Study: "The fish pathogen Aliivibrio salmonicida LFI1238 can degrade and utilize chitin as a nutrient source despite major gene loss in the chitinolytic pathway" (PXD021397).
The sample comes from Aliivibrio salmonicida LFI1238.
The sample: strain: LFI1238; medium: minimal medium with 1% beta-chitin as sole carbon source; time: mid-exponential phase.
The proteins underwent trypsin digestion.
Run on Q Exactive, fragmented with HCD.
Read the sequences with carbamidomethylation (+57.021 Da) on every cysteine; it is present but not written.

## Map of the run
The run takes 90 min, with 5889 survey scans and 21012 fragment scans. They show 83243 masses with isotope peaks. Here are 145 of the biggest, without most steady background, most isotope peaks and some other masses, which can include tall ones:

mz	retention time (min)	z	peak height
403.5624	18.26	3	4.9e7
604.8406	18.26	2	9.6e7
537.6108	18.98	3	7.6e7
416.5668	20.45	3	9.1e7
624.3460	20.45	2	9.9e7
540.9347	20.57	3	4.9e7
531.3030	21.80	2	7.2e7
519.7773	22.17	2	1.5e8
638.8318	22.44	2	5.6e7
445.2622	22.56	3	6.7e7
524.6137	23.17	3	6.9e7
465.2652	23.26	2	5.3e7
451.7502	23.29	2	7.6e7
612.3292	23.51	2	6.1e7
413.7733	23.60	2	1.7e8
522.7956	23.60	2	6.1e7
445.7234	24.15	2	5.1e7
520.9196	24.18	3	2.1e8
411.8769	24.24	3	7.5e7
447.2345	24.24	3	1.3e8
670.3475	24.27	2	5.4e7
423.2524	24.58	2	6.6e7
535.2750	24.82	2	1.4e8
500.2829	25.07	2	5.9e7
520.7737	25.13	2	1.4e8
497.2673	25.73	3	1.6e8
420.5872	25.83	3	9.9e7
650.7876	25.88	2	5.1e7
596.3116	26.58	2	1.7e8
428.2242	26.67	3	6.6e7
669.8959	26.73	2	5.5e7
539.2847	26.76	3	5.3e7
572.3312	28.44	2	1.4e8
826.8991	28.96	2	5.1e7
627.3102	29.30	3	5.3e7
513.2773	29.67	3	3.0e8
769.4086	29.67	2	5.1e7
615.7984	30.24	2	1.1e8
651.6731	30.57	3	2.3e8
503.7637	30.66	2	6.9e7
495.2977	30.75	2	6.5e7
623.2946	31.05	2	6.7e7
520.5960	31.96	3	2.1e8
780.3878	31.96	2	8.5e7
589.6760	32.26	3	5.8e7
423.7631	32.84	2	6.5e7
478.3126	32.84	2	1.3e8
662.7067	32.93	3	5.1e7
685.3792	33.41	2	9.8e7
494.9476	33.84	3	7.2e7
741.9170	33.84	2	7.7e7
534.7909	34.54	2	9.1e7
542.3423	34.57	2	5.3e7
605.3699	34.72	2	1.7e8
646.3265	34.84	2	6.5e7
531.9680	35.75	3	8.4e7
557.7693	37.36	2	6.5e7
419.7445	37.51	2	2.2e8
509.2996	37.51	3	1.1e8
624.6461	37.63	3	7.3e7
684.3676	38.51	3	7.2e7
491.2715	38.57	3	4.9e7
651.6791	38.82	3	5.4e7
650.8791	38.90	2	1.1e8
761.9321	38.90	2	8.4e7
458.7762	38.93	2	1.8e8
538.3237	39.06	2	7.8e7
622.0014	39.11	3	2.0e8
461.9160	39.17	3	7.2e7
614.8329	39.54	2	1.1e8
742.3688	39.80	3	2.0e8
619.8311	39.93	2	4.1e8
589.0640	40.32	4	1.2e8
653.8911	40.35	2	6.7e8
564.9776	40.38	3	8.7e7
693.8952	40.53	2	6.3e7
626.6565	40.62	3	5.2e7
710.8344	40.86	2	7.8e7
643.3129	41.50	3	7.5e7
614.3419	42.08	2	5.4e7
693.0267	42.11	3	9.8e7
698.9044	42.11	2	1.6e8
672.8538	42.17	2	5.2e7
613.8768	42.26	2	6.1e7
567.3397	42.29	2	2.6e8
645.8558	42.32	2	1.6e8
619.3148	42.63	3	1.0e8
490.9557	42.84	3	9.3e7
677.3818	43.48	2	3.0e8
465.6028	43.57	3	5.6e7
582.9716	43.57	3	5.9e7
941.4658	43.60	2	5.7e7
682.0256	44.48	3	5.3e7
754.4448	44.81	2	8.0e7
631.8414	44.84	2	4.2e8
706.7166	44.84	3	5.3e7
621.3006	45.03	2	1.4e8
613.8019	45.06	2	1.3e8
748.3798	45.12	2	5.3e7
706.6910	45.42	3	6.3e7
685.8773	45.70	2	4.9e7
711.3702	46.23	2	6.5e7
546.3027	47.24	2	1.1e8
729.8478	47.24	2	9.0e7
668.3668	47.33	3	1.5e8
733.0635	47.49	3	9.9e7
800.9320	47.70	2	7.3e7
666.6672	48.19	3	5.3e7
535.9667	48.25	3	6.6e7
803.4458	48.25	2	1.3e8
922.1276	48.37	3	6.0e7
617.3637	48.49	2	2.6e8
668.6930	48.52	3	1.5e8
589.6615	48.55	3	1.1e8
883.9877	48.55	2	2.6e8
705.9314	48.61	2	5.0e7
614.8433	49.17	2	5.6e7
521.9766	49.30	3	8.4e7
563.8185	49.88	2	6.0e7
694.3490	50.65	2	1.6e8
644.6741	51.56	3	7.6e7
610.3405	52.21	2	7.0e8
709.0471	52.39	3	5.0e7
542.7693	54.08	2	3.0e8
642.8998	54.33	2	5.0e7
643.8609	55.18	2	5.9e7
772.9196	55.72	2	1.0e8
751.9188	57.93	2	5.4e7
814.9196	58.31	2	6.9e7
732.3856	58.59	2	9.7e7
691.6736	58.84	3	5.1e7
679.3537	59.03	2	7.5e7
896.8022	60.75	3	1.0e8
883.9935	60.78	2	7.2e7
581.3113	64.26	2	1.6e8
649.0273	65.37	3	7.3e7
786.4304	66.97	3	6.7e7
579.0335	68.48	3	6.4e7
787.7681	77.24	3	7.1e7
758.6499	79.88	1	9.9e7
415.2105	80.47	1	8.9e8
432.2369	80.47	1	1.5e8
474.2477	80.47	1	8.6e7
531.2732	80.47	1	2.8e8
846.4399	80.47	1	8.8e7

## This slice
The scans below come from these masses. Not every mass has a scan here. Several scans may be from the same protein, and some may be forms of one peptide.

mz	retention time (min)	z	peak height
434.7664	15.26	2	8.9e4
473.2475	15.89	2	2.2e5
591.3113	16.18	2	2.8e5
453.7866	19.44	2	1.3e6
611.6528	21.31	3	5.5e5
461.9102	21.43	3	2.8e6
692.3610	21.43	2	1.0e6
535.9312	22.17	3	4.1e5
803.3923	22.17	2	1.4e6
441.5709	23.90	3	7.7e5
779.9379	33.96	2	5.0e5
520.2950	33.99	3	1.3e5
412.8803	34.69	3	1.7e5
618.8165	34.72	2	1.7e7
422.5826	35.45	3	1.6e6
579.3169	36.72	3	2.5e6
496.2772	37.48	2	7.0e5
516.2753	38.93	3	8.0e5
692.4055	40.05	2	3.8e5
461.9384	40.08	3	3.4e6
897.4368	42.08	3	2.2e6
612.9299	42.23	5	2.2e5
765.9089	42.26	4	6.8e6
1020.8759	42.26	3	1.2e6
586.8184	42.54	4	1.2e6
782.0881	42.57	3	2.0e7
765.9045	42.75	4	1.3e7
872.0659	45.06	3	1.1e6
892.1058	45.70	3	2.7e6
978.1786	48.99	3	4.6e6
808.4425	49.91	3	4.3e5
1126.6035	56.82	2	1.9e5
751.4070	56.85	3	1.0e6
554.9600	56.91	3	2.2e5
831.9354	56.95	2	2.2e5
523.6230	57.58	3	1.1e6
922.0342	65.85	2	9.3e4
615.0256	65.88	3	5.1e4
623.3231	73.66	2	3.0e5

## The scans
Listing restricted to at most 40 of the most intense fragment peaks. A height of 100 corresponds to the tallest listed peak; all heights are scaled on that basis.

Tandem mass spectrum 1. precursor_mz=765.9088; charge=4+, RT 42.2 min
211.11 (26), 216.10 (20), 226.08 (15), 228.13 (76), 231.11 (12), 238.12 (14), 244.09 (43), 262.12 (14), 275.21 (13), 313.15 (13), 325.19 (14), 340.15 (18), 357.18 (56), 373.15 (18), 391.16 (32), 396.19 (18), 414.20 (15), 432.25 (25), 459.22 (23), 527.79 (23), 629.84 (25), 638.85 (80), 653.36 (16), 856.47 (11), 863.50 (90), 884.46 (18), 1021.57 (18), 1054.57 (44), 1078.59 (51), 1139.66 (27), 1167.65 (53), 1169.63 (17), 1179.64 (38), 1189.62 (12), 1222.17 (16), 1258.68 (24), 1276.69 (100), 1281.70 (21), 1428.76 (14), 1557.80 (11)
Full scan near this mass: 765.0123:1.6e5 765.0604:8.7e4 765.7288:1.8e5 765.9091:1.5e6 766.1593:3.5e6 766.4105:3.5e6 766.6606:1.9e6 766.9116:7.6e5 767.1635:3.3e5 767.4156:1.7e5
Candidates:
1. INEFNPTADRPFVLGLPTGGTPLNTYKK - 90%
Fragment assignments:
mz,ion
1276.69,y12
863.50,y7
638.85,y12^2
228.13,b2
357.18,b3
1078.59,y10
244.09,int. NE
1179.64,y11
391.16,int. NEF
211.11,b2-NH3
629.84,y12-H2O^2
432.25,y7^2
1258.68,y12-H2O
216.10,int. NT
1021.57,y9
884.46,b16-NH3^2
373.15,int. NEF-H2O
340.15,b3-NH3
1222.17,y23^2
653.36,y5
414.20,int. PTGGT
226.08,int. NE-H2O
262.12,int. FN
325.19,int. PLN
313.15,int. NPT
275.21,y2

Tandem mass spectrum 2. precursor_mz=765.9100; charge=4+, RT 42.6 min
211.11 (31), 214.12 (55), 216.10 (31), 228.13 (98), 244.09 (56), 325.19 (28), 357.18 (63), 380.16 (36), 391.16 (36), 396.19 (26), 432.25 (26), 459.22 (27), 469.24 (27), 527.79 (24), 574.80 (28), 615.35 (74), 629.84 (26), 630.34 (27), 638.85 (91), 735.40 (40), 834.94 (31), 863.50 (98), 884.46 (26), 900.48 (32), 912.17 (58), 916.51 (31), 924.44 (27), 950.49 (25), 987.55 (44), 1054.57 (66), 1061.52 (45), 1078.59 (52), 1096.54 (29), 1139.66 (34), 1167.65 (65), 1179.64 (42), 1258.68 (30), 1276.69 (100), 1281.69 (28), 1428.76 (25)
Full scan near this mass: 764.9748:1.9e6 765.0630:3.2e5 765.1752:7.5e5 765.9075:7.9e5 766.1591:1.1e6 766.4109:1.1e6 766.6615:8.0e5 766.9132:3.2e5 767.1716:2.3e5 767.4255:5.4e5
The same precursor as scan 1 and at about the same time. Shared peaks include scan 1's b2, b3, y7, y7^2, y10, y11, y12 and y12^2.
Candidates:
1. INEFNPTADRPFVLGLPTGGTPLNTYKK - 60%
Fragment assignments:
mz,ion
1276.69,y12
228.13,b2
863.50,y7
638.85,y12^2
357.18,b3
244.09,int. NE
1078.59,y10
1179.64,y11
391.16,int. NEF
211.11,b2-NH3
216.10,int. NT
1258.68,y12-H2O
325.19,int. PLN
630.34,y12-H2O^2+i
884.46,b16-NH3^2
629.84,y12-H2O^2
432.25,y7^2

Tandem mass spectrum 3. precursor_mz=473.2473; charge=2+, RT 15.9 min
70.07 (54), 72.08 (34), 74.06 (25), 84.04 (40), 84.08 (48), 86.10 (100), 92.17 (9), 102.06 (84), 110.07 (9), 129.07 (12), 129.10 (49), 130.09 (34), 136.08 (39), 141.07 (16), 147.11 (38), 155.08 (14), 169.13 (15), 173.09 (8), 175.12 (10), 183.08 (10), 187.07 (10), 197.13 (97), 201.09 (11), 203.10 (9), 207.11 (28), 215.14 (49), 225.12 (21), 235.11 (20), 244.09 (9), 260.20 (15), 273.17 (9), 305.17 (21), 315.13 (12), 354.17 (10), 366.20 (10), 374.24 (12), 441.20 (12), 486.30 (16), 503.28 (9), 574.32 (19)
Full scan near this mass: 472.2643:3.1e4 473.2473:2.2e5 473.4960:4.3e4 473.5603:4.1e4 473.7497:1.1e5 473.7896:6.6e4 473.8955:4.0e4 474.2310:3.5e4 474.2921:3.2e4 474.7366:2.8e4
Candidates:
1. ELEAENIK - 99%
Fragment assignments:
mz,ion
86.10,immonium L/I
102.06,a1
215.14,a2
129.10,y1-H2O
84.08,immonium K-NH3
84.04,immonium E-H2O
147.11,y1
130.09,y1-NH3
225.12,b2-H2O
574.32,y5
260.20,y2
374.24,y3
315.13,int. AEN
354.17,b3-H2O
503.28,y4

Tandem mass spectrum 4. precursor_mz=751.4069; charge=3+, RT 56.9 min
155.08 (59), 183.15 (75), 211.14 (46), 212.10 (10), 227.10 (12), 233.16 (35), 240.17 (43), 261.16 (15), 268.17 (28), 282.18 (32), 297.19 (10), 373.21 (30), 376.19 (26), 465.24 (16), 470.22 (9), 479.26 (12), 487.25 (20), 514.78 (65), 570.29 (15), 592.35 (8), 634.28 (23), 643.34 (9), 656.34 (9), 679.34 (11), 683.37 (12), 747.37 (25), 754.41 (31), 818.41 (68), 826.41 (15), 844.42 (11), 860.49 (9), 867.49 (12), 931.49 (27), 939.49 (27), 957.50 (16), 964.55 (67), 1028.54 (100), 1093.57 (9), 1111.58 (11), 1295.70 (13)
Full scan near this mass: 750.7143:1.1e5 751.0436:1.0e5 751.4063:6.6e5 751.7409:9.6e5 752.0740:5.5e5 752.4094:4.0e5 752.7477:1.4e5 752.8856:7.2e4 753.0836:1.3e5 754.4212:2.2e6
Candidates:
1. FIDVGTGPGLPGIPLAIM(+15.99)NPEK - 99%
Fragment assignments:
mz,ion
1028.54,y9
183.15,int. LP-CO
818.41,y7
964.55,y9-CH4SO
514.78,y9^2
155.08,int. GP
211.14,int. LP
233.16,a2
282.18,int. PLA
754.41,y7-CH4SO
373.21,y3
268.17,int. PGL
931.49,y8
939.49,b10-H2O
376.19,b3
747.37,y6
634.28,y5
487.25,y4
957.50,b10
826.41,b9-H2O
261.16,b2
570.29,y5-CH4SO
1295.70,y12
683.37,y6-CH4SO
867.49,y8-CH4SO
227.10,int. PE
844.42,b9
1111.58,b12
212.10,int. NP
656.34,int. PLAIM(+15.99)N
470.22,y4-NH3
1093.57,b12-H2O

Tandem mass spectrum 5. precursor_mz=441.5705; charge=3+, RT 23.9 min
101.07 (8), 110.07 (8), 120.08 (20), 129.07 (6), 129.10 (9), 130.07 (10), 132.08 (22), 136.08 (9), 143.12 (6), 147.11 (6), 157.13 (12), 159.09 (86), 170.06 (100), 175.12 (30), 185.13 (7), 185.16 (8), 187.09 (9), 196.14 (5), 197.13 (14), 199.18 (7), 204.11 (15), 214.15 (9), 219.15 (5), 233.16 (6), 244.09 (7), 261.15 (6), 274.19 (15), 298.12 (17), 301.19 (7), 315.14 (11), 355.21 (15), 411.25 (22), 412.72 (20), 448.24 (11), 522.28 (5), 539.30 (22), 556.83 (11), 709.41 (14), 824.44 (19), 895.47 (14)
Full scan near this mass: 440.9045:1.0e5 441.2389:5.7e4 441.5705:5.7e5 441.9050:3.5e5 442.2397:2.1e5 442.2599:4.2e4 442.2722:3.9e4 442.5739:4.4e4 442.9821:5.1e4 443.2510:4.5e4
Candidates: none found

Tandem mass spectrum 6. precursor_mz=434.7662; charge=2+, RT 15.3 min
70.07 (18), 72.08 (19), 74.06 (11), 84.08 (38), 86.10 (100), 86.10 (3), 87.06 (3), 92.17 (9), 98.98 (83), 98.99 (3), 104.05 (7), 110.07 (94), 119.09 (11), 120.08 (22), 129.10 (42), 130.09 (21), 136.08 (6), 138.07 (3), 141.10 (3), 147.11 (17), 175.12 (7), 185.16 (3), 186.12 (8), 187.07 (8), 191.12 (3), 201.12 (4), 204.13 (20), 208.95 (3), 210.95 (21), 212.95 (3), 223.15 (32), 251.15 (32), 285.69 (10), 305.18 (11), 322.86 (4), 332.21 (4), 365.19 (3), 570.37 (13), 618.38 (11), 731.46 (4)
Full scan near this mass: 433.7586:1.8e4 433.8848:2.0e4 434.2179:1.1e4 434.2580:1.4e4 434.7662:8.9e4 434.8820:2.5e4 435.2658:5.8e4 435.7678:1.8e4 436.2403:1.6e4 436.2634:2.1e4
Candidates:
1. HLVTLTGK - 99%
Fragment assignments:
mz,ion
86.10,immonium L/I
110.07,immonium H
129.10,y1-H2O
84.08,immonium K-NH3
251.15,b2
223.15,a2
130.09,y1-NH3
204.13,y2
72.08,immonium V
147.11,y1
74.06,immonium T
618.38,y6
305.18,y3
186.12,y2-H2O
332.21,b3-H2O
731.46,y7
201.12,y4-NH3^2

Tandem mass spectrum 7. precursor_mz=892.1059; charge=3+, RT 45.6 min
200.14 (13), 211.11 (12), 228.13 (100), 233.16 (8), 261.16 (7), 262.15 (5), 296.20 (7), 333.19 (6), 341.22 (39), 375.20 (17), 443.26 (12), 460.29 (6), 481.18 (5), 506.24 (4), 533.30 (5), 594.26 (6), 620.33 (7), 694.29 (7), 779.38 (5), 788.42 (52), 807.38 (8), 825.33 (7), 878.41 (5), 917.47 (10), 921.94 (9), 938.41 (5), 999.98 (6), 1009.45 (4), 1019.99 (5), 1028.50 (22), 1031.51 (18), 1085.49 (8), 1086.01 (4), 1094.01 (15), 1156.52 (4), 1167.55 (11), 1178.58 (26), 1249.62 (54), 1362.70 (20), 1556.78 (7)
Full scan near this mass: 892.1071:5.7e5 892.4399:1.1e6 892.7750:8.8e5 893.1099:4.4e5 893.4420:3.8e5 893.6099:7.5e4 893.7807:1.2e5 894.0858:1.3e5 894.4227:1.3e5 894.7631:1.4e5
Candidates:
1. INLFMGGVGNDGHIAFNEPASSLASR - 99%
Fragment assignments:
mz,ion
228.13,b2
1249.62,y12
788.42,y8
341.22,b3
1178.58,y11
1028.50,y21^2
1362.70,y13
1031.51,y10
375.20,int. NLF
1094.01,y22^2
200.14,a2
211.11,b2-NH3
1167.55,y23^2
917.47,y9
921.94,y18^2
233.16,int. LF-CO
1556.78,y15
620.33,y6
261.16,int. LF
333.19,y3
999.98,y20^2
533.30,y5
1019.99,y21-NH3^2
262.15,y2
506.24,int. NLFM

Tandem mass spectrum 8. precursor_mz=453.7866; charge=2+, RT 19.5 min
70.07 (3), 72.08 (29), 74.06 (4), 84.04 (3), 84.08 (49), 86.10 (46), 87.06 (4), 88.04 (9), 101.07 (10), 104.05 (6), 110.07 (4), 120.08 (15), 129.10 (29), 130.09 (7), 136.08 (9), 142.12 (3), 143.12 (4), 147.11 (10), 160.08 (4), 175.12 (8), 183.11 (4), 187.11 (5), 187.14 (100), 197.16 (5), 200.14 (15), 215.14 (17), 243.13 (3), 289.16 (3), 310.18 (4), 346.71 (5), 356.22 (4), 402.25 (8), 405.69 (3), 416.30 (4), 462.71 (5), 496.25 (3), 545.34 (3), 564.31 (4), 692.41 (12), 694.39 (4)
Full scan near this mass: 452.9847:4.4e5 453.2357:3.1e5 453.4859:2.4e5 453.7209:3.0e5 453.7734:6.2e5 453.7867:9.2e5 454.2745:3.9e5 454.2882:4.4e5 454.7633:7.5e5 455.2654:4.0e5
Candidates:
1. KLIELYK - 90%
Fragment assignments:
mz,ion
84.08,immonium K-NH3
86.10,immonium L/I
129.10,y1-H2O
147.11,y1
136.08,immonium Y
130.09,y1-NH3
310.18,y2
84.04,immonium E-H2O

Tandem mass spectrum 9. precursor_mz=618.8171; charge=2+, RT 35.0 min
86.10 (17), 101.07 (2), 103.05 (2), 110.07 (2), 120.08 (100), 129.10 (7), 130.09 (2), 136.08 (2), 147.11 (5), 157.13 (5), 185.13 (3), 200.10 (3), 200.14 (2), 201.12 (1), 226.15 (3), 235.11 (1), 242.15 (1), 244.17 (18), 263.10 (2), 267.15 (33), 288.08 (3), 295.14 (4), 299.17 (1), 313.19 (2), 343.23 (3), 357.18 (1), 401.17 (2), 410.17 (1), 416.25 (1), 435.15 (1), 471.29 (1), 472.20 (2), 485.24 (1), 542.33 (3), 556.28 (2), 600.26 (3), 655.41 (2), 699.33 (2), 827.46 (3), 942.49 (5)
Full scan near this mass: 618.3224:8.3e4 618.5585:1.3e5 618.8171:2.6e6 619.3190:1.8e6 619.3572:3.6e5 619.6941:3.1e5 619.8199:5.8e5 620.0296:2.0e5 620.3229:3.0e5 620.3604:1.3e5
Candidates:
1. FFDGDIAQVPK - 99%
Fragment assignments:
mz,ion
120.08,immonium F
267.15,a2
244.17,y2
86.10,immonium L/I
129.10,y1-H2O
147.11,y1
157.13,int. IA-CO
942.49,y9
295.14,b2
343.23,y3
542.33,y5
226.15,y2-H2O
185.13,int. IA
288.08,int. DGD
827.46,y8
200.10,int. AQ
263.10,int. FD
130.09,y1-NH3
655.41,y6
313.19,int. IAQ
401.17,int. DGDI
101.07,immonium Q
235.11,int. FD-CO
410.17,b3
435.15,int. FDGD
471.29,y4
357.18,int. GDIA
299.17,int. AQV

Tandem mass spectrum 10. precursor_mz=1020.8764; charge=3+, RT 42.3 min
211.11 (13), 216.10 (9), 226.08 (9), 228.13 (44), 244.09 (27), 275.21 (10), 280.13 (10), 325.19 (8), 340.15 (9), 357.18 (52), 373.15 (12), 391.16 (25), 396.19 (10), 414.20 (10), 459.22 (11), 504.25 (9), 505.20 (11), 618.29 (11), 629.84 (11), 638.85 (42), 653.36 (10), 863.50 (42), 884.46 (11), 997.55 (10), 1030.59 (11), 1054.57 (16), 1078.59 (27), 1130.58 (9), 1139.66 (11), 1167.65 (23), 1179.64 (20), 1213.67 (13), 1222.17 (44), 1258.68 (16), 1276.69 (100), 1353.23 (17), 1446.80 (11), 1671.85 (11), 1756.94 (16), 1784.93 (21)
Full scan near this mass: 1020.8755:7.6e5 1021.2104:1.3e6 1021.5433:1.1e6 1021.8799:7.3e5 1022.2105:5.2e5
The same neutral mass as scan 1, at another charge and at about the same time. Recurring here: scan 1's y2, y5, y7, y10, y11, y12, y12^2 and y23^2.
Candidates:
1. INEFNPTADRPFVLGLPTGGTPLNTYKK - 90%
Fragment assignments:
mz,ion
1276.69,y12
357.18,b3
1222.17,y23^2
228.13,b2
638.85,y12^2
863.50,y7
244.09,int. NE
1078.59,y10
391.16,int. NEF
1784.93,b16
1179.64,y11
1756.94,a16
1258.68,y12-H2O
1213.67,y23-NH3^2
211.11,b2-NH3
373.15,int. NEF-H2O
884.46,b16-NH3^2
629.84,y12-H2O^2
618.29,b5
1446.80,y14
1671.85,b15
505.20,int. NEFN
653.36,y5
275.21,y2
414.20,int. PTGGT
340.15,b3-NH3
226.08,int. NE-H2O
504.25,b4
216.10,int. NT
325.19,int. PLN

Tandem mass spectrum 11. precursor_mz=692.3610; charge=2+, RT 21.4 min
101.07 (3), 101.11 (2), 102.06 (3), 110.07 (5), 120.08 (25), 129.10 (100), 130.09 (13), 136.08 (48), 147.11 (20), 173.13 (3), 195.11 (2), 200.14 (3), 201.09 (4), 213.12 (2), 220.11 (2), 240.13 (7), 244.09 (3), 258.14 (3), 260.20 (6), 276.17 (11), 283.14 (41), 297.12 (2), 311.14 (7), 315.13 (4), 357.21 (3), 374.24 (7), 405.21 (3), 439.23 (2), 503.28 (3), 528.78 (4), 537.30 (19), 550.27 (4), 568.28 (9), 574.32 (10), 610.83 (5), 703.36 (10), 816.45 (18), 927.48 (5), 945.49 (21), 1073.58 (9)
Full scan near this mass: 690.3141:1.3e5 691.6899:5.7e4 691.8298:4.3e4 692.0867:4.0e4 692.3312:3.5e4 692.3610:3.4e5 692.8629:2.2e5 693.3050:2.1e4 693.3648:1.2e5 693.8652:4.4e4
Compared with scan 3, this peptide measures about 438.23 Da heavier. Recurring here: that scan's y1, y2, y3, y4 and y5.
Candidates:
1. YFKELEAENIK - 99%
Fragment assignments:
mz,ion
129.10,y1-H2O
136.08,immonium Y
283.14,a2
120.08,immonium F
945.49,y8
147.11,y1
537.30,y9^2
816.45,y7
130.09,y1-NH3
276.17,int. FK
703.36,y6
574.32,y5
1073.58,y9
568.28,b4
374.24,y3
240.13,int. KE-H2O
311.14,b2
260.20,y2
610.83,y10^2
927.48,y8-H2O
201.09,int. EA
528.78,y9-NH3^2
315.13,int. AEN
550.27,b4-H2O
503.28,y4
244.09,int. EN
405.21,int. FKE
258.14,int. KE
357.21,y3-NH3
102.06,immonium E
297.12,int. AEN-H2O
101.11,immonium K
439.23,b3

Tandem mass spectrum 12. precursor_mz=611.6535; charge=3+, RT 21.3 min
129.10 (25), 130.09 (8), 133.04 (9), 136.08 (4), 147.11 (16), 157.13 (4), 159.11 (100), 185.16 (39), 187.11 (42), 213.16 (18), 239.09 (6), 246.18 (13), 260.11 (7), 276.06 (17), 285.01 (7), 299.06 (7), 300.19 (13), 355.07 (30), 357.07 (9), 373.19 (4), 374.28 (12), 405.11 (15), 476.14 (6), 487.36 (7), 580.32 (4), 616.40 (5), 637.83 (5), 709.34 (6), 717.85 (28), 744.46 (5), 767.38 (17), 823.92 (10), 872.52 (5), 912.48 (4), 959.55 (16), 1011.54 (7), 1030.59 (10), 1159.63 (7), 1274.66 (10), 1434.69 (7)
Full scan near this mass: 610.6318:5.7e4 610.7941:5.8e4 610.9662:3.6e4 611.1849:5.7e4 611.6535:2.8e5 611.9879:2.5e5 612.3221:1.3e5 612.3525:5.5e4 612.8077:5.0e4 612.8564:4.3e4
Candidates:
1. SVIVCDEASQQELKVK - 99%
Fragment assignments:
mz,ion
159.11,a2
187.11,b2
185.16,int. VI-CO
717.85,y12^2
129.10,y1-H2O
213.16,int. VI
767.38,y13^2
276.06,int. CD
959.55,y8
147.11,y1
405.11,int. CDE
246.18,y2
300.19,b3
374.28,y3
1030.59,y9
823.92,y14^2
1274.66,y11
133.04,immonium C(cam)
130.09,y1-NH3
260.11,int. VC
487.36,y4
1434.69,y12
1159.63,y10
709.34,y12-NH3^2
476.14,int. CDEA
637.83,y11^2
616.40,y5
744.46,y6
872.52,y7
580.32,y10^2
373.19,int. IVC

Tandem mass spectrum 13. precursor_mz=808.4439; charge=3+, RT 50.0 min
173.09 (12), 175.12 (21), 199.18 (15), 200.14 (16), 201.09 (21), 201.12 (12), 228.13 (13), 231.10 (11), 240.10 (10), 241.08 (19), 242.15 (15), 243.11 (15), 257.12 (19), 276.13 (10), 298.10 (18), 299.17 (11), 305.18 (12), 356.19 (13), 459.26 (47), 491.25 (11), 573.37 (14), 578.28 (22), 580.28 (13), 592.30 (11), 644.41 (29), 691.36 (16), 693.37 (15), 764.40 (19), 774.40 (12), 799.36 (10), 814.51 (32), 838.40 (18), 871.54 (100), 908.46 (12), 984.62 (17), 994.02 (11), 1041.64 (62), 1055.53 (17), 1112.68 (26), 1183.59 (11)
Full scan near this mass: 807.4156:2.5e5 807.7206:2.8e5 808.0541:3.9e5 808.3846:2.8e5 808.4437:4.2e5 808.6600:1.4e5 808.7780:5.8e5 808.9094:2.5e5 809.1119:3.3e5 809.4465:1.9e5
Candidates:
1. LSQHNLASGFQQAGLGGLATALLR - 99%
Fragment assignments:
mz,ion
871.54,y9
1041.64,y11
814.51,y8
644.41,y6
1112.68,y12
175.12,y1
257.12,int. QQ
764.40,b7
984.62,y10
1055.53,b10
200.14,int. NL-CO
242.15,int. AGL
693.37,b6
573.37,y5
580.28,b5
228.13,int. NL
173.09,int. AT
908.46,b9
201.12,b2
1183.59,b11
299.17,int. NLA
592.30,b11^2
276.13,int. FQ
Probable co-eluting peptide: AEAGDVANAILDGTDAVM(+15.99)LSGESAK [z=3] - b2 201.09, y3 305.18, y5 491.25, y6 578.28, y7 691.36, b9 799.36, y8 838.40

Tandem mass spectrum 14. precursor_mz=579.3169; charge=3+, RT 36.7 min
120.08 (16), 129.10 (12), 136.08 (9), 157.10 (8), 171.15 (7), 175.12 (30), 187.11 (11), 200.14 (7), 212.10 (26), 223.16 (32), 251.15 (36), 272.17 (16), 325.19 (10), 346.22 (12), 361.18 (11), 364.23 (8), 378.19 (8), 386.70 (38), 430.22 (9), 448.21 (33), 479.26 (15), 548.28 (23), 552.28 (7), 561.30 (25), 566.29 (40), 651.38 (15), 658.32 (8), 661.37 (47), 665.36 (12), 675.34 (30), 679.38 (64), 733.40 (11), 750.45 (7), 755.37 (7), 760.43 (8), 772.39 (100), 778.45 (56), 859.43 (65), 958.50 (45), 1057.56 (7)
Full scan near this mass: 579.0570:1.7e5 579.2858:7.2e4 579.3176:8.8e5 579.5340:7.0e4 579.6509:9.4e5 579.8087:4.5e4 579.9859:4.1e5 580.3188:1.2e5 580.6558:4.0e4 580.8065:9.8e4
Candidates:
1. HILDSIVVSPNLSGER - 99%
Fragment assignments:
mz,ion
772.39,y7
859.43,y8
679.38,b6
778.45,b7
661.37,b6-H2O
958.50,y9
566.29,b5
386.70,y7^2
251.15,b2
448.21,y4
223.16,a2
675.34,y6
175.12,y1
212.10,int. PN
561.30,y5
548.28,b5-H2O
651.38,a6
479.26,b4
346.22,b3-H2O
361.18,y3
187.11,int. VS
325.19,int. PNL
430.22,y8^2
378.19,y7-NH3^2
658.32,y6-NH3
364.23,b3
760.43,b7-H2O
755.37,y7-NH3
750.45,a7
1057.56,y10

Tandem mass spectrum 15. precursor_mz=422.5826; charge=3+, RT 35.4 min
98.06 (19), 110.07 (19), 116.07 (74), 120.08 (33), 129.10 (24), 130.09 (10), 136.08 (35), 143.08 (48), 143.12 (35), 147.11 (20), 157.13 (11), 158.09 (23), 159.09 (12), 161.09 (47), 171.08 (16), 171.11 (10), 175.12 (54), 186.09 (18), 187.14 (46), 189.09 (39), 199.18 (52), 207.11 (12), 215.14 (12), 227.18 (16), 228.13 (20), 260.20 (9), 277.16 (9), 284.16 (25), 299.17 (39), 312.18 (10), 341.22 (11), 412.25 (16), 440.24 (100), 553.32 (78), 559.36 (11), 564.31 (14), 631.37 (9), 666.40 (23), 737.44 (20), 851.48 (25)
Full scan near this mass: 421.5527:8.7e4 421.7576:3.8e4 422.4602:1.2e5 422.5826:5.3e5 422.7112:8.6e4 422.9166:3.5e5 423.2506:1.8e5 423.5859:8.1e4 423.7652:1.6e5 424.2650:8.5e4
Candidates:
1. STLINALLGAHR - 99%
Fragment assignments:
mz,ion
440.24,y4
553.32,y5
175.12,y1
199.18,int. LI-CO
161.09,a2
187.14,int. TL-CO
189.09,b2
299.17,int. INA
143.12,int. LG-CO
284.16,b3-H2O
851.48,y8
158.09,y1-NH3
666.40,y6
737.44,y7
228.13,int. IN
110.07,immonium H
186.09,int. NA
171.08,b2-H2O
227.18,int. LI
412.25,int. LINA
215.14,int. TL
341.22,int. LIN
171.11,int. LG
312.18,y2
277.16,y5^2

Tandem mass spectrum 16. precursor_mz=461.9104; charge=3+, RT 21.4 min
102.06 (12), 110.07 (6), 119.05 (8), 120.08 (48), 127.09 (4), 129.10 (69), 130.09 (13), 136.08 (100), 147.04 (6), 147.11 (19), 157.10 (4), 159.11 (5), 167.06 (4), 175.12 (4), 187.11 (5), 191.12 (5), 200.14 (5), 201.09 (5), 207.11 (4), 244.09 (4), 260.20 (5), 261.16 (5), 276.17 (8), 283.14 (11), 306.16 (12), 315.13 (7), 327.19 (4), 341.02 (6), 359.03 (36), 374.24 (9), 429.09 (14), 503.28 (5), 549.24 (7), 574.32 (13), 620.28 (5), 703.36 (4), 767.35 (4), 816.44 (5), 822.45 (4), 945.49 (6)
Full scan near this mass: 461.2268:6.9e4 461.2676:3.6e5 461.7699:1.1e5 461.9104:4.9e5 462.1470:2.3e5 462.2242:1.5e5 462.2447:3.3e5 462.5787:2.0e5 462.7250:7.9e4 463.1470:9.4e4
The same neutral mass as scan 11, in a different charge state and at about the same time. Recurring here: scan 11's y1, y2, y3, y4, y5, y6, y7 and y8.
Candidates:
1. YFKELEAENIK - 99%
Fragment assignments:
mz,ion
136.08,immonium Y
129.10,y1-H2O
120.08,immonium F
147.11,y1
130.09,y1-NH3
574.32,y5
102.06,immonium E
283.14,a2
374.24,y3
276.17,int. FK
315.13,int. AEN
945.49,y8
260.20,y2
201.09,int. EA
816.44,y7
503.28,y4
244.09,int. EN
703.36,y6

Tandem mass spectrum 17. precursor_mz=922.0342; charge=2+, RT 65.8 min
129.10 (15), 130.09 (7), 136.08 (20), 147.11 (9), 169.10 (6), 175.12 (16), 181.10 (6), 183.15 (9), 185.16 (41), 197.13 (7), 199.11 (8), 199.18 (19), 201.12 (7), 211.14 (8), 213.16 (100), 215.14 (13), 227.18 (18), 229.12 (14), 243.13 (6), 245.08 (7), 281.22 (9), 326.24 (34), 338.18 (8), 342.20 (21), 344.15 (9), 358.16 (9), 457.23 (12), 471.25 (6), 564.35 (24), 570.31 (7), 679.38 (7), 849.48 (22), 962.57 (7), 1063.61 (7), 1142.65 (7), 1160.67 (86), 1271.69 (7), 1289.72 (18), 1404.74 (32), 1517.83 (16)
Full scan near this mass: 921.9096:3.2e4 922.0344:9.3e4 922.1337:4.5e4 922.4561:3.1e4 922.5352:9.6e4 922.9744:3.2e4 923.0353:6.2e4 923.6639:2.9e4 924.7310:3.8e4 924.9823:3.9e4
Candidates:
1. VLILDEPTLGLDLLYR - 99%
Fragment assignments:
mz,ion
213.16,b2
1160.67,y10
185.16,a2
326.24,b3
1404.74,y12
564.35,y4
849.48,y7
342.20,int. ILD
136.08,immonium Y
199.18,int. LI-CO
227.18,int. LI
1289.72,y11
175.12,y1
1517.83,y13
229.12,int. LD
215.14,int. TL
358.16,int. LDE
199.11,int. PT
338.18,y2
245.08,int. DE
1142.65,y10-H2O
201.12,int. LD-CO
1063.61,y9
197.13,int. TL-H2O
962.57,y8
679.38,y5
1271.69,y11-H2O
471.25,int. ILDE
181.10,int. PT-H2O

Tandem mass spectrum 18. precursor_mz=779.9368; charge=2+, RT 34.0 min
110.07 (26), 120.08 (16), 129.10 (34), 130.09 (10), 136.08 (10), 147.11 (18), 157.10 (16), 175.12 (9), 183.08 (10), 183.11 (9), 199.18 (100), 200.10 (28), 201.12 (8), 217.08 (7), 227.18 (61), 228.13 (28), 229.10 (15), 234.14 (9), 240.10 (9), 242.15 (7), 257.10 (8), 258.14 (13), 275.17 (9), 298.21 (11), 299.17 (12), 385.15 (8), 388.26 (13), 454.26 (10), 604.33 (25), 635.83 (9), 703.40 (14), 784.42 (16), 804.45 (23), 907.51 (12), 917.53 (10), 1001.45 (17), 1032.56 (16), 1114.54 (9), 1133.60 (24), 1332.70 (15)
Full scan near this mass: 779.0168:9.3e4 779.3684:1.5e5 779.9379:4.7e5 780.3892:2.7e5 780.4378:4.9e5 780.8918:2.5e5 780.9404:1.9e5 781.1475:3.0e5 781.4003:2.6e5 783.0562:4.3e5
Candidates:
1. LIAQTDLTVSELQK - 99%
Fragment assignments:
mz,ion
199.18,a2
227.18,b2
129.10,y1-H2O
200.10,int. AQ
604.33,y5
1133.60,y10
804.45,y7
147.11,y1
1032.56,y9
1332.70,y12
703.40,y6
258.14,y2-NH3
388.26,y3
298.21,b3
917.53,y8
130.09,y1-NH3
183.11,int. TV-H2O
275.17,y2
201.12,int. TV
242.15,int. LQ
217.08,int. TD

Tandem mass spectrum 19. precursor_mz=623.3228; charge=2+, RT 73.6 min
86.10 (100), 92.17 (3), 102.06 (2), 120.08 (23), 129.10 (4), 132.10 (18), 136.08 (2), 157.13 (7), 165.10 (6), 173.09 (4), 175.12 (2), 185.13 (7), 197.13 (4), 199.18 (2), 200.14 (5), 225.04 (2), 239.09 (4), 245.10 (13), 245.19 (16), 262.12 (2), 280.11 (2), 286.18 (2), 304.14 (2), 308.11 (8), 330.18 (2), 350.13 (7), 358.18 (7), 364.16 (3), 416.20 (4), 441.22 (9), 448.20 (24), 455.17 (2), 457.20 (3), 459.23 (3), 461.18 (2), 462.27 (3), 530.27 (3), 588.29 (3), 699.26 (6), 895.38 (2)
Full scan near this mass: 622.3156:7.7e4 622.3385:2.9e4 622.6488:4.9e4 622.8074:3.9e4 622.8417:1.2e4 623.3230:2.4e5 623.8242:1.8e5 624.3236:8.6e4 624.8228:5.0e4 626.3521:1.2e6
Candidates: none found

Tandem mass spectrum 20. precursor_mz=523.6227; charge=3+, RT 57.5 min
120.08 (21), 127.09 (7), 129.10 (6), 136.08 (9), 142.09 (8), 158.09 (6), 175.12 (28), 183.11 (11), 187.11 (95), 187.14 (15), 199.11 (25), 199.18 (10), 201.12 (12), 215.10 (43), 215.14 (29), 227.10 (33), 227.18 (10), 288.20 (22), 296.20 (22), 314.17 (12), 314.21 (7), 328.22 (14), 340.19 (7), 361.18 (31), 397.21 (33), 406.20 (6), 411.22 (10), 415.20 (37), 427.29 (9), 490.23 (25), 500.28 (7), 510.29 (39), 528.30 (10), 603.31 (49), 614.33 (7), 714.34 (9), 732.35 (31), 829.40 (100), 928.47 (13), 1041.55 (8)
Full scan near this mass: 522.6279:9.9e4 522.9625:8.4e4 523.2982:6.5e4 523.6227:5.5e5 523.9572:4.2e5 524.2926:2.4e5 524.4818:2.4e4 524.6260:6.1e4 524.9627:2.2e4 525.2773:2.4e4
Candidates:
1. DVVTLIVPELEGER - 99%
Fragment assignments:
mz,ion
829.40,y7
187.11,a2
603.31,y5
215.10,b2
510.29,b5-H2O
415.20,y7^2
227.10,int. PE
397.21,b4-H2O
732.35,y6
361.18,y3
215.14,int. TL
175.12,y1
490.23,y4
199.11,int. PE-CO
296.20,int. VTL-H2O
187.14,int. TL-CO
328.22,int. TLI
928.47,y8
314.17,b3
201.12,int. VT
183.11,int. VT-H2O
528.30,b5
199.18,int. LI-CO
227.18,int. LI
427.29,int. VTLI
714.34,y6-H2O
1041.55,y9
314.21,int. VTL
340.19,int. PEL
406.20,y7-H2O^2
158.09,y1-NH3

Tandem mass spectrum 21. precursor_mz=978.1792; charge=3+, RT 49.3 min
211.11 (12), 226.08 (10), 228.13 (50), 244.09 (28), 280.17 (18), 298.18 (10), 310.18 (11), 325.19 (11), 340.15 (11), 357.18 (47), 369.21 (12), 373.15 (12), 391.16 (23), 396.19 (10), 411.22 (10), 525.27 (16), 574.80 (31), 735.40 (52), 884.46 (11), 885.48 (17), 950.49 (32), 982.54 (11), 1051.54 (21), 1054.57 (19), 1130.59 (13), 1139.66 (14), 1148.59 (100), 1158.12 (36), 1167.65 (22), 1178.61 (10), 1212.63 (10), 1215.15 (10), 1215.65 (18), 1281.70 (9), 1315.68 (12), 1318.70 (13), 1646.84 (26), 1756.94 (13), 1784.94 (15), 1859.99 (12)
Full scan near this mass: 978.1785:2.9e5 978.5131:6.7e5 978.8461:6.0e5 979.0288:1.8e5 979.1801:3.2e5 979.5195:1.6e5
Against scan 1, this peptide measures about 128.09 Da lighter. The peaks in common include that scan's b2 and b3. Shifted by that mass: scan 1's y5 to 525.27 (y4 here), y7 to 735.40 (y6 here), y10 to 950.49 (y9 here), y11 to 1051.54 (y10 here), y12 to 1148.59 (y11 here).
Candidates:
1. INEFNPTADRPFVLGLPTGGTPLNTYK - 90%
Fragment assignments:
mz,ion
1148.59,y11
735.40,y6
228.13,b2
357.18,b3
1158.12,y22^2
950.49,y9
574.80,y11^2
244.09,int. NE
391.16,int. NEF
1051.54,y10
1215.65,y23^2+i
525.27,y4
1784.94,b16
1130.59,y11-H2O
1318.70,y13
1756.94,a16
369.21,int. GLPT
373.15,int. NEF-H2O
211.11,b2-NH3
325.19,int. PLN
310.18,y2
340.15,b3-NH3
884.46,b16-NH3^2
226.08,int. NE-H2O
1215.15,y23^2
411.22,y3

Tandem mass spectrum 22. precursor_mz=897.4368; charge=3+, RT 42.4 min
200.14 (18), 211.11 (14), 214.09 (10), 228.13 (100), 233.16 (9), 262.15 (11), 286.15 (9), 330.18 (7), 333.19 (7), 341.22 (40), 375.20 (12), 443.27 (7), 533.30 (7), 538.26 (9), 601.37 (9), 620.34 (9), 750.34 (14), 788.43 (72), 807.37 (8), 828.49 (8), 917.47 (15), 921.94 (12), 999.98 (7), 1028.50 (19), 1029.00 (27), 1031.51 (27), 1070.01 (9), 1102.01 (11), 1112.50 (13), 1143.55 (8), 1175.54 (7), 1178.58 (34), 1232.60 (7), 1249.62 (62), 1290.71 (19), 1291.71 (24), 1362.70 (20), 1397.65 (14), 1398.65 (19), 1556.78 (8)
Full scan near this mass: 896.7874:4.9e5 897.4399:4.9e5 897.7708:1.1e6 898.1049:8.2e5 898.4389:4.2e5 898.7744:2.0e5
Relative to scan 7, this peptide measures about 15.99 Da heavier. The peaks in common include scan 7's y10, y11, y12, y13, y15, y18^2, y20^2 and y21^2. Shifted by that mass, divided by the ion's charge: scan 7's y22^2 to 1102.01, y23^2 to 1175.54.
Candidates:
1. INLFM(+15.99)GGVGNDGHIAFNEPASSLASR - 99%
Fragment assignments:
mz,ion
228.13,b2
788.43,y8
1249.62,y12
341.22,b3
1178.58,y11
1029.00,y21^2+i
1031.51,y10
1362.70,y13
1028.50,y21^2
200.14,a2
917.47,y9
211.11,b2-NH3
921.94,y18^2
375.20,int. NLF
262.15,y2
1102.01,y22^2
620.34,y6
1070.01,y22-CH4SO^2
1556.78,y15
1143.55,y23-CH4SO^2
1232.60,y12-NH3
999.98,y20^2
1175.54,y23^2
333.19,y3
533.30,y5

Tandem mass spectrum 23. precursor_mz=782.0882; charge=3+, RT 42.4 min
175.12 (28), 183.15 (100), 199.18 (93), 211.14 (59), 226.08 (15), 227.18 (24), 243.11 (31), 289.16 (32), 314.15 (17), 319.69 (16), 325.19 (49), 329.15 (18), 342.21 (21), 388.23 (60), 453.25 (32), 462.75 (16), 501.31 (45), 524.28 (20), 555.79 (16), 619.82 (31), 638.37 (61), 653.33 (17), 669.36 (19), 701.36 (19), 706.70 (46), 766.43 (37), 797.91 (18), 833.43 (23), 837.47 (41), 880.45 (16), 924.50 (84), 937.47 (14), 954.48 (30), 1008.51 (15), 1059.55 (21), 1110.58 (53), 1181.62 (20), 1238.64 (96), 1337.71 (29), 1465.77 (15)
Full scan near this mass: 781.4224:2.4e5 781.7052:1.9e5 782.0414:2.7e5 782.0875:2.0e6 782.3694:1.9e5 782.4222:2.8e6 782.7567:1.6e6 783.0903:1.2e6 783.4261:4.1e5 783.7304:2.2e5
Candidates:
1. LIPLNQAEQVGAWSAQHIVNR - 99%
Fragment assignments:
mz,ion
183.15,int. IP-CO
1238.64,y11
199.18,a2
924.50,y8
638.37,y5
388.23,y3
211.14,int. IP
1110.58,y9
325.19,int. PLN
706.70,y19^3
501.31,y4
837.47,y7
766.43,y6
453.25,int. PLNQ
289.16,y2
243.11,int. NQ
619.82,y11^2
954.48,y17^2
1337.71,y12
175.12,y1
227.18,b2
833.43,y15^2
1059.55,y19^2
1181.62,y10
524.28,int. PLNQA
669.36,y12^2
329.15,int. QAE
797.91,y14^2
653.33,int. PLNQAE
314.15,int. NQA
555.79,y9^2
462.75,y8^2
319.69,y5^2
1465.77,y13

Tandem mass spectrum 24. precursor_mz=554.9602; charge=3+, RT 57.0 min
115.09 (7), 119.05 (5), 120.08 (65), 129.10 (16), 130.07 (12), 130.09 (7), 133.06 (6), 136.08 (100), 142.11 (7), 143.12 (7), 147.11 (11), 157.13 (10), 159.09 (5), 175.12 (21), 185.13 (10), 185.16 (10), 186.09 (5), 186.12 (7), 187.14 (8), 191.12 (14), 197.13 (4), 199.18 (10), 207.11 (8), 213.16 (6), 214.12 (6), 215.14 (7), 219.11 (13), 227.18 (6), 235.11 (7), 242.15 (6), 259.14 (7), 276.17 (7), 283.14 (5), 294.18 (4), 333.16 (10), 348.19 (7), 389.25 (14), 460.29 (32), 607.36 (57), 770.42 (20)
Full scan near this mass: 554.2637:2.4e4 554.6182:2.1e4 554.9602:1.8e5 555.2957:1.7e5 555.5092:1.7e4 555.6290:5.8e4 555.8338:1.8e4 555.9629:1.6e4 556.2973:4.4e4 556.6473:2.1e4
Candidates:
1. FANVLANYYFALTR - 99%
Fragment assignments:
mz,ion
136.08,immonium Y
120.08,immonium F
607.36,y5
460.29,y4
175.12,y1
770.42,y6
389.25,y3
191.12,a2
219.11,b2
333.16,b3
185.13,int. LA
185.16,int. VL-CO
157.13,int. LA-CO
187.14,int. LT-CO
276.17,y2
186.12,y3-H2O^2
259.14,y2-NH3
215.14,int. LT
213.16,int. VL
214.12,int. NV
186.09,int. AN
197.13,int. LT-H2O

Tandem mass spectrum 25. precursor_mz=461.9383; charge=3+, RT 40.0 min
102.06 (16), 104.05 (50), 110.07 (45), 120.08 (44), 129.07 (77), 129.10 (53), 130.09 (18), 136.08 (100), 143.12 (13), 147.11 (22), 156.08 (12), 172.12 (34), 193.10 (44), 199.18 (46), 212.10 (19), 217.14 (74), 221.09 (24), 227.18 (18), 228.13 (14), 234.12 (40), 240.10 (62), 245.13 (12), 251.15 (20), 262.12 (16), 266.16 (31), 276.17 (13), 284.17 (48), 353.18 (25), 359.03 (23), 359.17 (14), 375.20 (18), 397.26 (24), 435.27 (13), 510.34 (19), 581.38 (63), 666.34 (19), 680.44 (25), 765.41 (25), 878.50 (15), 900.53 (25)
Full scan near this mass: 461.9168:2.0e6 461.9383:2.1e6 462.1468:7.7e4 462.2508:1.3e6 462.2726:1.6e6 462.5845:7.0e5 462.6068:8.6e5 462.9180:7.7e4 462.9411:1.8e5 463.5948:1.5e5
Candidates:
1. EQLLGYVALLHK - 99%
Fragment assignments:
mz,ion
136.08,immonium Y
581.38,y5
240.10,b2-H2O
129.10,y1-H2O
284.17,y2
110.07,immonium H
266.16,y2-H2O
353.18,b3-H2O
680.44,y6
900.53,y8
397.26,y3
147.11,y1
510.34,y4
130.09,y1-NH3
102.06,a1
435.27,int. ALLH
Probable co-eluting peptide: MINFLVDEFKK [z=3] - b2 245.13, b3 359.17, y5 666.34, y6 765.41, y7 878.50

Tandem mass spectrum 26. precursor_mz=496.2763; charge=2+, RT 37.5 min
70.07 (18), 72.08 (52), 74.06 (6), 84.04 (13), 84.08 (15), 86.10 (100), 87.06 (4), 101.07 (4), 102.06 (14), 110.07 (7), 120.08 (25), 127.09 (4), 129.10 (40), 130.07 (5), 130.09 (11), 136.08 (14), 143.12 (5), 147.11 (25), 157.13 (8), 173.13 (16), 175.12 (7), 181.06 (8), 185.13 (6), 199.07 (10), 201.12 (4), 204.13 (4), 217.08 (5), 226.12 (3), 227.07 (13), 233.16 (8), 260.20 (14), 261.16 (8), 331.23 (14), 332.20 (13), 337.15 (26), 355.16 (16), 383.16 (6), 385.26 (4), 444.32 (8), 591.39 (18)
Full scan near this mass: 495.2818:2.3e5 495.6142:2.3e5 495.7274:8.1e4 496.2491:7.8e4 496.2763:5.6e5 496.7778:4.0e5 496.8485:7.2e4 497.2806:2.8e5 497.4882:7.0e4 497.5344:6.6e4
Candidates:
1. EDGVFLALK - 99%
Fragment assignments:
mz,ion
86.10,immonium L/I
72.08,immonium V
129.10,y1-H2O
120.08,immonium F
147.11,y1
591.39,y5
84.08,immonium K-NH3
331.23,y3
260.20,y2
102.06,a1
84.04,immonium E-H2O
227.07,b2-H2O
332.20,int. FLA
130.09,y1-NH3
444.32,y4
261.16,int. FL
157.13,int. LA-CO
233.16,int. FL-CO
383.16,b4-H2O
185.13,int. LA
217.08,a2

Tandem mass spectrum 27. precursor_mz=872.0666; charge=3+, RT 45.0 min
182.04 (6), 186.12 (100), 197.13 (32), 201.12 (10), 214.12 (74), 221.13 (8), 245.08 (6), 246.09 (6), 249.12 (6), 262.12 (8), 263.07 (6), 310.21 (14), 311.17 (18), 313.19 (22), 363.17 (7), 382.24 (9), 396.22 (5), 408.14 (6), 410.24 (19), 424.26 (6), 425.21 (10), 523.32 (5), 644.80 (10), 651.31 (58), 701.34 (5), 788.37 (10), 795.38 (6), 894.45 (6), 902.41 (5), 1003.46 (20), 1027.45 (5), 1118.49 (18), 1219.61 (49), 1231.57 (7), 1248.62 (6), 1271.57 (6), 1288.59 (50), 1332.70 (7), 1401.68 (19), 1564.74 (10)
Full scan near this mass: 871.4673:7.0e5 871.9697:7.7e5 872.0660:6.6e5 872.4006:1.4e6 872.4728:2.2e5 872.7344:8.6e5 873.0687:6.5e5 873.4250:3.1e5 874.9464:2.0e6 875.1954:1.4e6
Candidates:
1. NVVTFNMDEYIGLDTNHPESYR - 99%
Fragment assignments:
mz,ion
186.12,a2
214.12,b2
651.31,y5
1288.59,y11
313.19,b3
1003.46,y8
1401.68,y12
1118.49,y9
644.80,y11^2
788.37,y6
201.12,int. VT
1564.74,y13
425.21,y3
221.13,int. TF-CO
262.12,int. FN
1231.57,y10
363.17,int. TFN
245.08,int. DE
249.12,int. TF
246.09,int. NM
408.14,int. DEY
1271.57,y11-NH3
396.22,b4-H2O
701.34,y12^2
902.41,y7
1027.45,y17^2
Probable co-eluting peptide: VNPVIPEVVNQVCFK [z=2] - b3 311.17, b4 410.24, b5 523.32, y6 795.38, y7 894.45, y10 1219.61, y11 1332.70

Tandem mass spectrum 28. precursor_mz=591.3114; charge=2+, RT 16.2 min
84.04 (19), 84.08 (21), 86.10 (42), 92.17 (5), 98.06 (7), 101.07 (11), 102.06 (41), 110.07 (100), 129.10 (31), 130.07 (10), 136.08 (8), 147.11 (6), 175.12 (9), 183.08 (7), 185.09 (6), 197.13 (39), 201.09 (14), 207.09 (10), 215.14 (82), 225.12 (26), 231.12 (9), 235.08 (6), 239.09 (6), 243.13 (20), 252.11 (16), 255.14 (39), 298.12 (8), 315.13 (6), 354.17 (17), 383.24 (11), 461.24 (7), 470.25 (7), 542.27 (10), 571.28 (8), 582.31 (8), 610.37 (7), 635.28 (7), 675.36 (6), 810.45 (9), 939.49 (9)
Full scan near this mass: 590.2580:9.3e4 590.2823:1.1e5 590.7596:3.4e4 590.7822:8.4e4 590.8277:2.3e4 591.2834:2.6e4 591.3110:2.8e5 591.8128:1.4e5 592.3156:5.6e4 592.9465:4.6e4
Against scan 3, this peptide measures about 236.13 Da heavier. Shifted by that mass: scan 3's y1 to 383.24 (y3 here), y3 to 610.37 (y5 here), y5 to 810.45 (y7 here).
Candidates:
1. ELEAENIKHV - 99%
Fragment assignments:
mz,ion
110.07,immonium H
215.14,a2
86.10,immonium L/I
102.06,a1
255.14,y2
225.12,b2-H2O
84.08,immonium K-NH3
243.13,b2
84.04,immonium E-H2O
354.17,b3-H2O
201.09,int. EA
383.24,y3
810.45,y7
939.49,y8
582.31,p-H2O^2
183.08,int. EA-H2O
470.25,y8^2
461.24,y8-H2O^2
610.37,y5
315.13,int. AEN

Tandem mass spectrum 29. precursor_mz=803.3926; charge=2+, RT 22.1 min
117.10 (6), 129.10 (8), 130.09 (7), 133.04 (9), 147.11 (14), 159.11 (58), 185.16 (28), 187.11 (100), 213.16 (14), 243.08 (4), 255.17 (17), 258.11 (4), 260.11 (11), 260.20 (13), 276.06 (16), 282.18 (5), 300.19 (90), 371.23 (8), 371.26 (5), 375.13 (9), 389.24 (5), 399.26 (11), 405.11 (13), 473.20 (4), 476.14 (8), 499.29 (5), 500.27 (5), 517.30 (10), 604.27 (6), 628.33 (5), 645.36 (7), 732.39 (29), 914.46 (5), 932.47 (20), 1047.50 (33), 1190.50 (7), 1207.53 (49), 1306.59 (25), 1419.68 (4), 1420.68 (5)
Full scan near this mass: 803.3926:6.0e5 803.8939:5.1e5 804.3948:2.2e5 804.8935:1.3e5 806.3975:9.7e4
Relative to scan 12, this peptide measures about 227.17 Da lighter. The peaks in common include scan 12's b2, b3 and y1. Shifted by that mass: that scan's y4 to 260.20 (y2 here), y5 to 389.24 (y3 here), y6 to 517.30 (y4 here), y7 to 645.36 (y5 here), y8 to 732.39 (y6 here).
Candidates:
1. SVIVCDEASQQELK - 99%
Fragment assignments:
mz,ion
187.11,b2
300.19,b3
159.11,a2
1207.53,y10
1047.50,y9
732.39,y6
185.16,int. VI-CO
1306.59,y11
932.47,y8
276.06,int. CD
213.16,int. VI
147.11,y1
260.20,y2
405.11,int. CDE
399.26,b4
260.11,int. VC
517.30,y4
133.04,immonium C(cam)
375.13,int. VCD
129.10,y1-H2O
476.14,int. CDEA
371.23,y3-H2O
645.36,y5
1190.50,y10-NH3
130.09,y1-NH3
604.27,y10^2
500.27,y4-NH3
389.24,y3
914.46,y8-H2O
499.29,y4-H2O
371.26,a4
1420.68,y12+i
282.18,b3-H2O
628.33,y5-NH3
1419.68,y12
258.11,int. QE
473.20,int. SQQE

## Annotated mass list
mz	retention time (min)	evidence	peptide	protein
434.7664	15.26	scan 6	HLVTLTGK	gidB
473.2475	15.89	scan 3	ELEAENIK	nagB
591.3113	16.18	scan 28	ELEAENIKHV	nagB
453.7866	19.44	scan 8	KLIELYK	nagB
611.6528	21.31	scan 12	SVIVCDEASQQELKVK	nagB
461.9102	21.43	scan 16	YFKELEAENIK	nagB
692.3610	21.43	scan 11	YFKELEAENIK	nagB
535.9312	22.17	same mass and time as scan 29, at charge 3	SVIVCDEASQQELK	nagB
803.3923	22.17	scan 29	SVIVCDEASQQELK	nagB
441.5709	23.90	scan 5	unknown	-
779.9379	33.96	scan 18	LIAQTDLTVSELQK	gidB
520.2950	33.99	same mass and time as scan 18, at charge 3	LIAQTDLTVSELQK	gidB
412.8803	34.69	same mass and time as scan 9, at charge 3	FFDGDIAQVPK	nagB
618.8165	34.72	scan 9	FFDGDIAQVPK	nagB
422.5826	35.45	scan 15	STLINALLGAHR	ABC transporter ATP-binding protein (B6ESL1)
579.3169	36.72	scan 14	HILDSIVVSPNLSGER	gidB
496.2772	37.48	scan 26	EDGVFLALK	gidB
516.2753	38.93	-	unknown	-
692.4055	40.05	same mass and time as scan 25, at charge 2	EQLLGYVALLHK	gidB
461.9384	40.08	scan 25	EQLLGYVALLHK	gidB
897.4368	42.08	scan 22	INLFM(+15.99)GGVGNDGHIAFNEPASSLASR	nagB
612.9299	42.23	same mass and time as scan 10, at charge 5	INEFNPTADRPFVLGLPTGGTPLNTYKK	nagB
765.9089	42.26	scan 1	INEFNPTADRPFVLGLPTGGTPLNTYKK	nagB
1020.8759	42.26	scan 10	INEFNPTADRPFVLGLPTGGTPLNTYKK	nagB
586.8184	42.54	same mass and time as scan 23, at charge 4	LIPLNQAEQVGAWSAQHIVNR	nagB
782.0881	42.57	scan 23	LIPLNQAEQVGAWSAQHIVNR	nagB
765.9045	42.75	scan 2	INEFNPTADRPFVLGLPTGGTPLNTYKK (uncertain)	nagB, if the peptide is right
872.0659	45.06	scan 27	NVVTFNMDEYIGLDTNHPESYR	nagB
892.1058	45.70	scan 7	INLFMGGVGNDGHIAFNEPASSLASR	nagB
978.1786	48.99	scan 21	INEFNPTADRPFVLGLPTGGTPLNTYK	nagB
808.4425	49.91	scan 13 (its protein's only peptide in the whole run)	LSQHNLASGFQQAGLGGLATALLR	dsrE (rests on one peptide)
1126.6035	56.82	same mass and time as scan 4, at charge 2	FIDVGTGPGLPGIPLAIM(+15.99)NPEK	gidB
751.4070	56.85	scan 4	FIDVGTGPGLPGIPLAIM(+15.99)NPEK	gidB
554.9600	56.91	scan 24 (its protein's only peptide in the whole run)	FANVLANYYFALTR	Corrinoid adenosyltransferase (B6EPW3) (rests on one peptide)
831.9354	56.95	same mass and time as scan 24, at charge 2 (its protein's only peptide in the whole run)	FANVLANYYFALTR	Corrinoid adenosyltransferase (B6EPW3) (rests on one peptide)
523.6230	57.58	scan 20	DVVTLIVPELEGER	gidB
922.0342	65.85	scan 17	VLILDEPTLGLDLLYR	ABC transporter ATP-binding protein (B6ESL1)
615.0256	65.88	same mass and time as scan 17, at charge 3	VLILDEPTLGLDLLYR	ABC transporter ATP-binding protein (B6ESL1)
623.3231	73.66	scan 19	unknown	-

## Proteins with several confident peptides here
- Scans 1, 3, 7, 8, 9, 10, 11, 12, 16, 21, 22, 23, 27, 28 and 29: 12 peptides of Glucosamine-6-phosphate deaminase (nagB, B6EN78). These scans cover residues 3-57, 65-86, 131-156, 173-183, 235-250 and 254-266 of its 266 residues. Scan 2 may belong here too.
- Scans 4, 6, 14, 18, 20, 25 and 26: 7 peptides of Ribosomal RNA small subunit methyltransferase G (gidB, B6EHU7). These scans cover residues 11-36, 56-93, 160-168 and 187-208 of its 209 residues.
- Scans 15 and 17: 2 peptides of ABC transporter ATP-binding protein (VSAL_II0948, B6ESL1). These scans cover residues 46-57 and 152-167 of its 236 residues.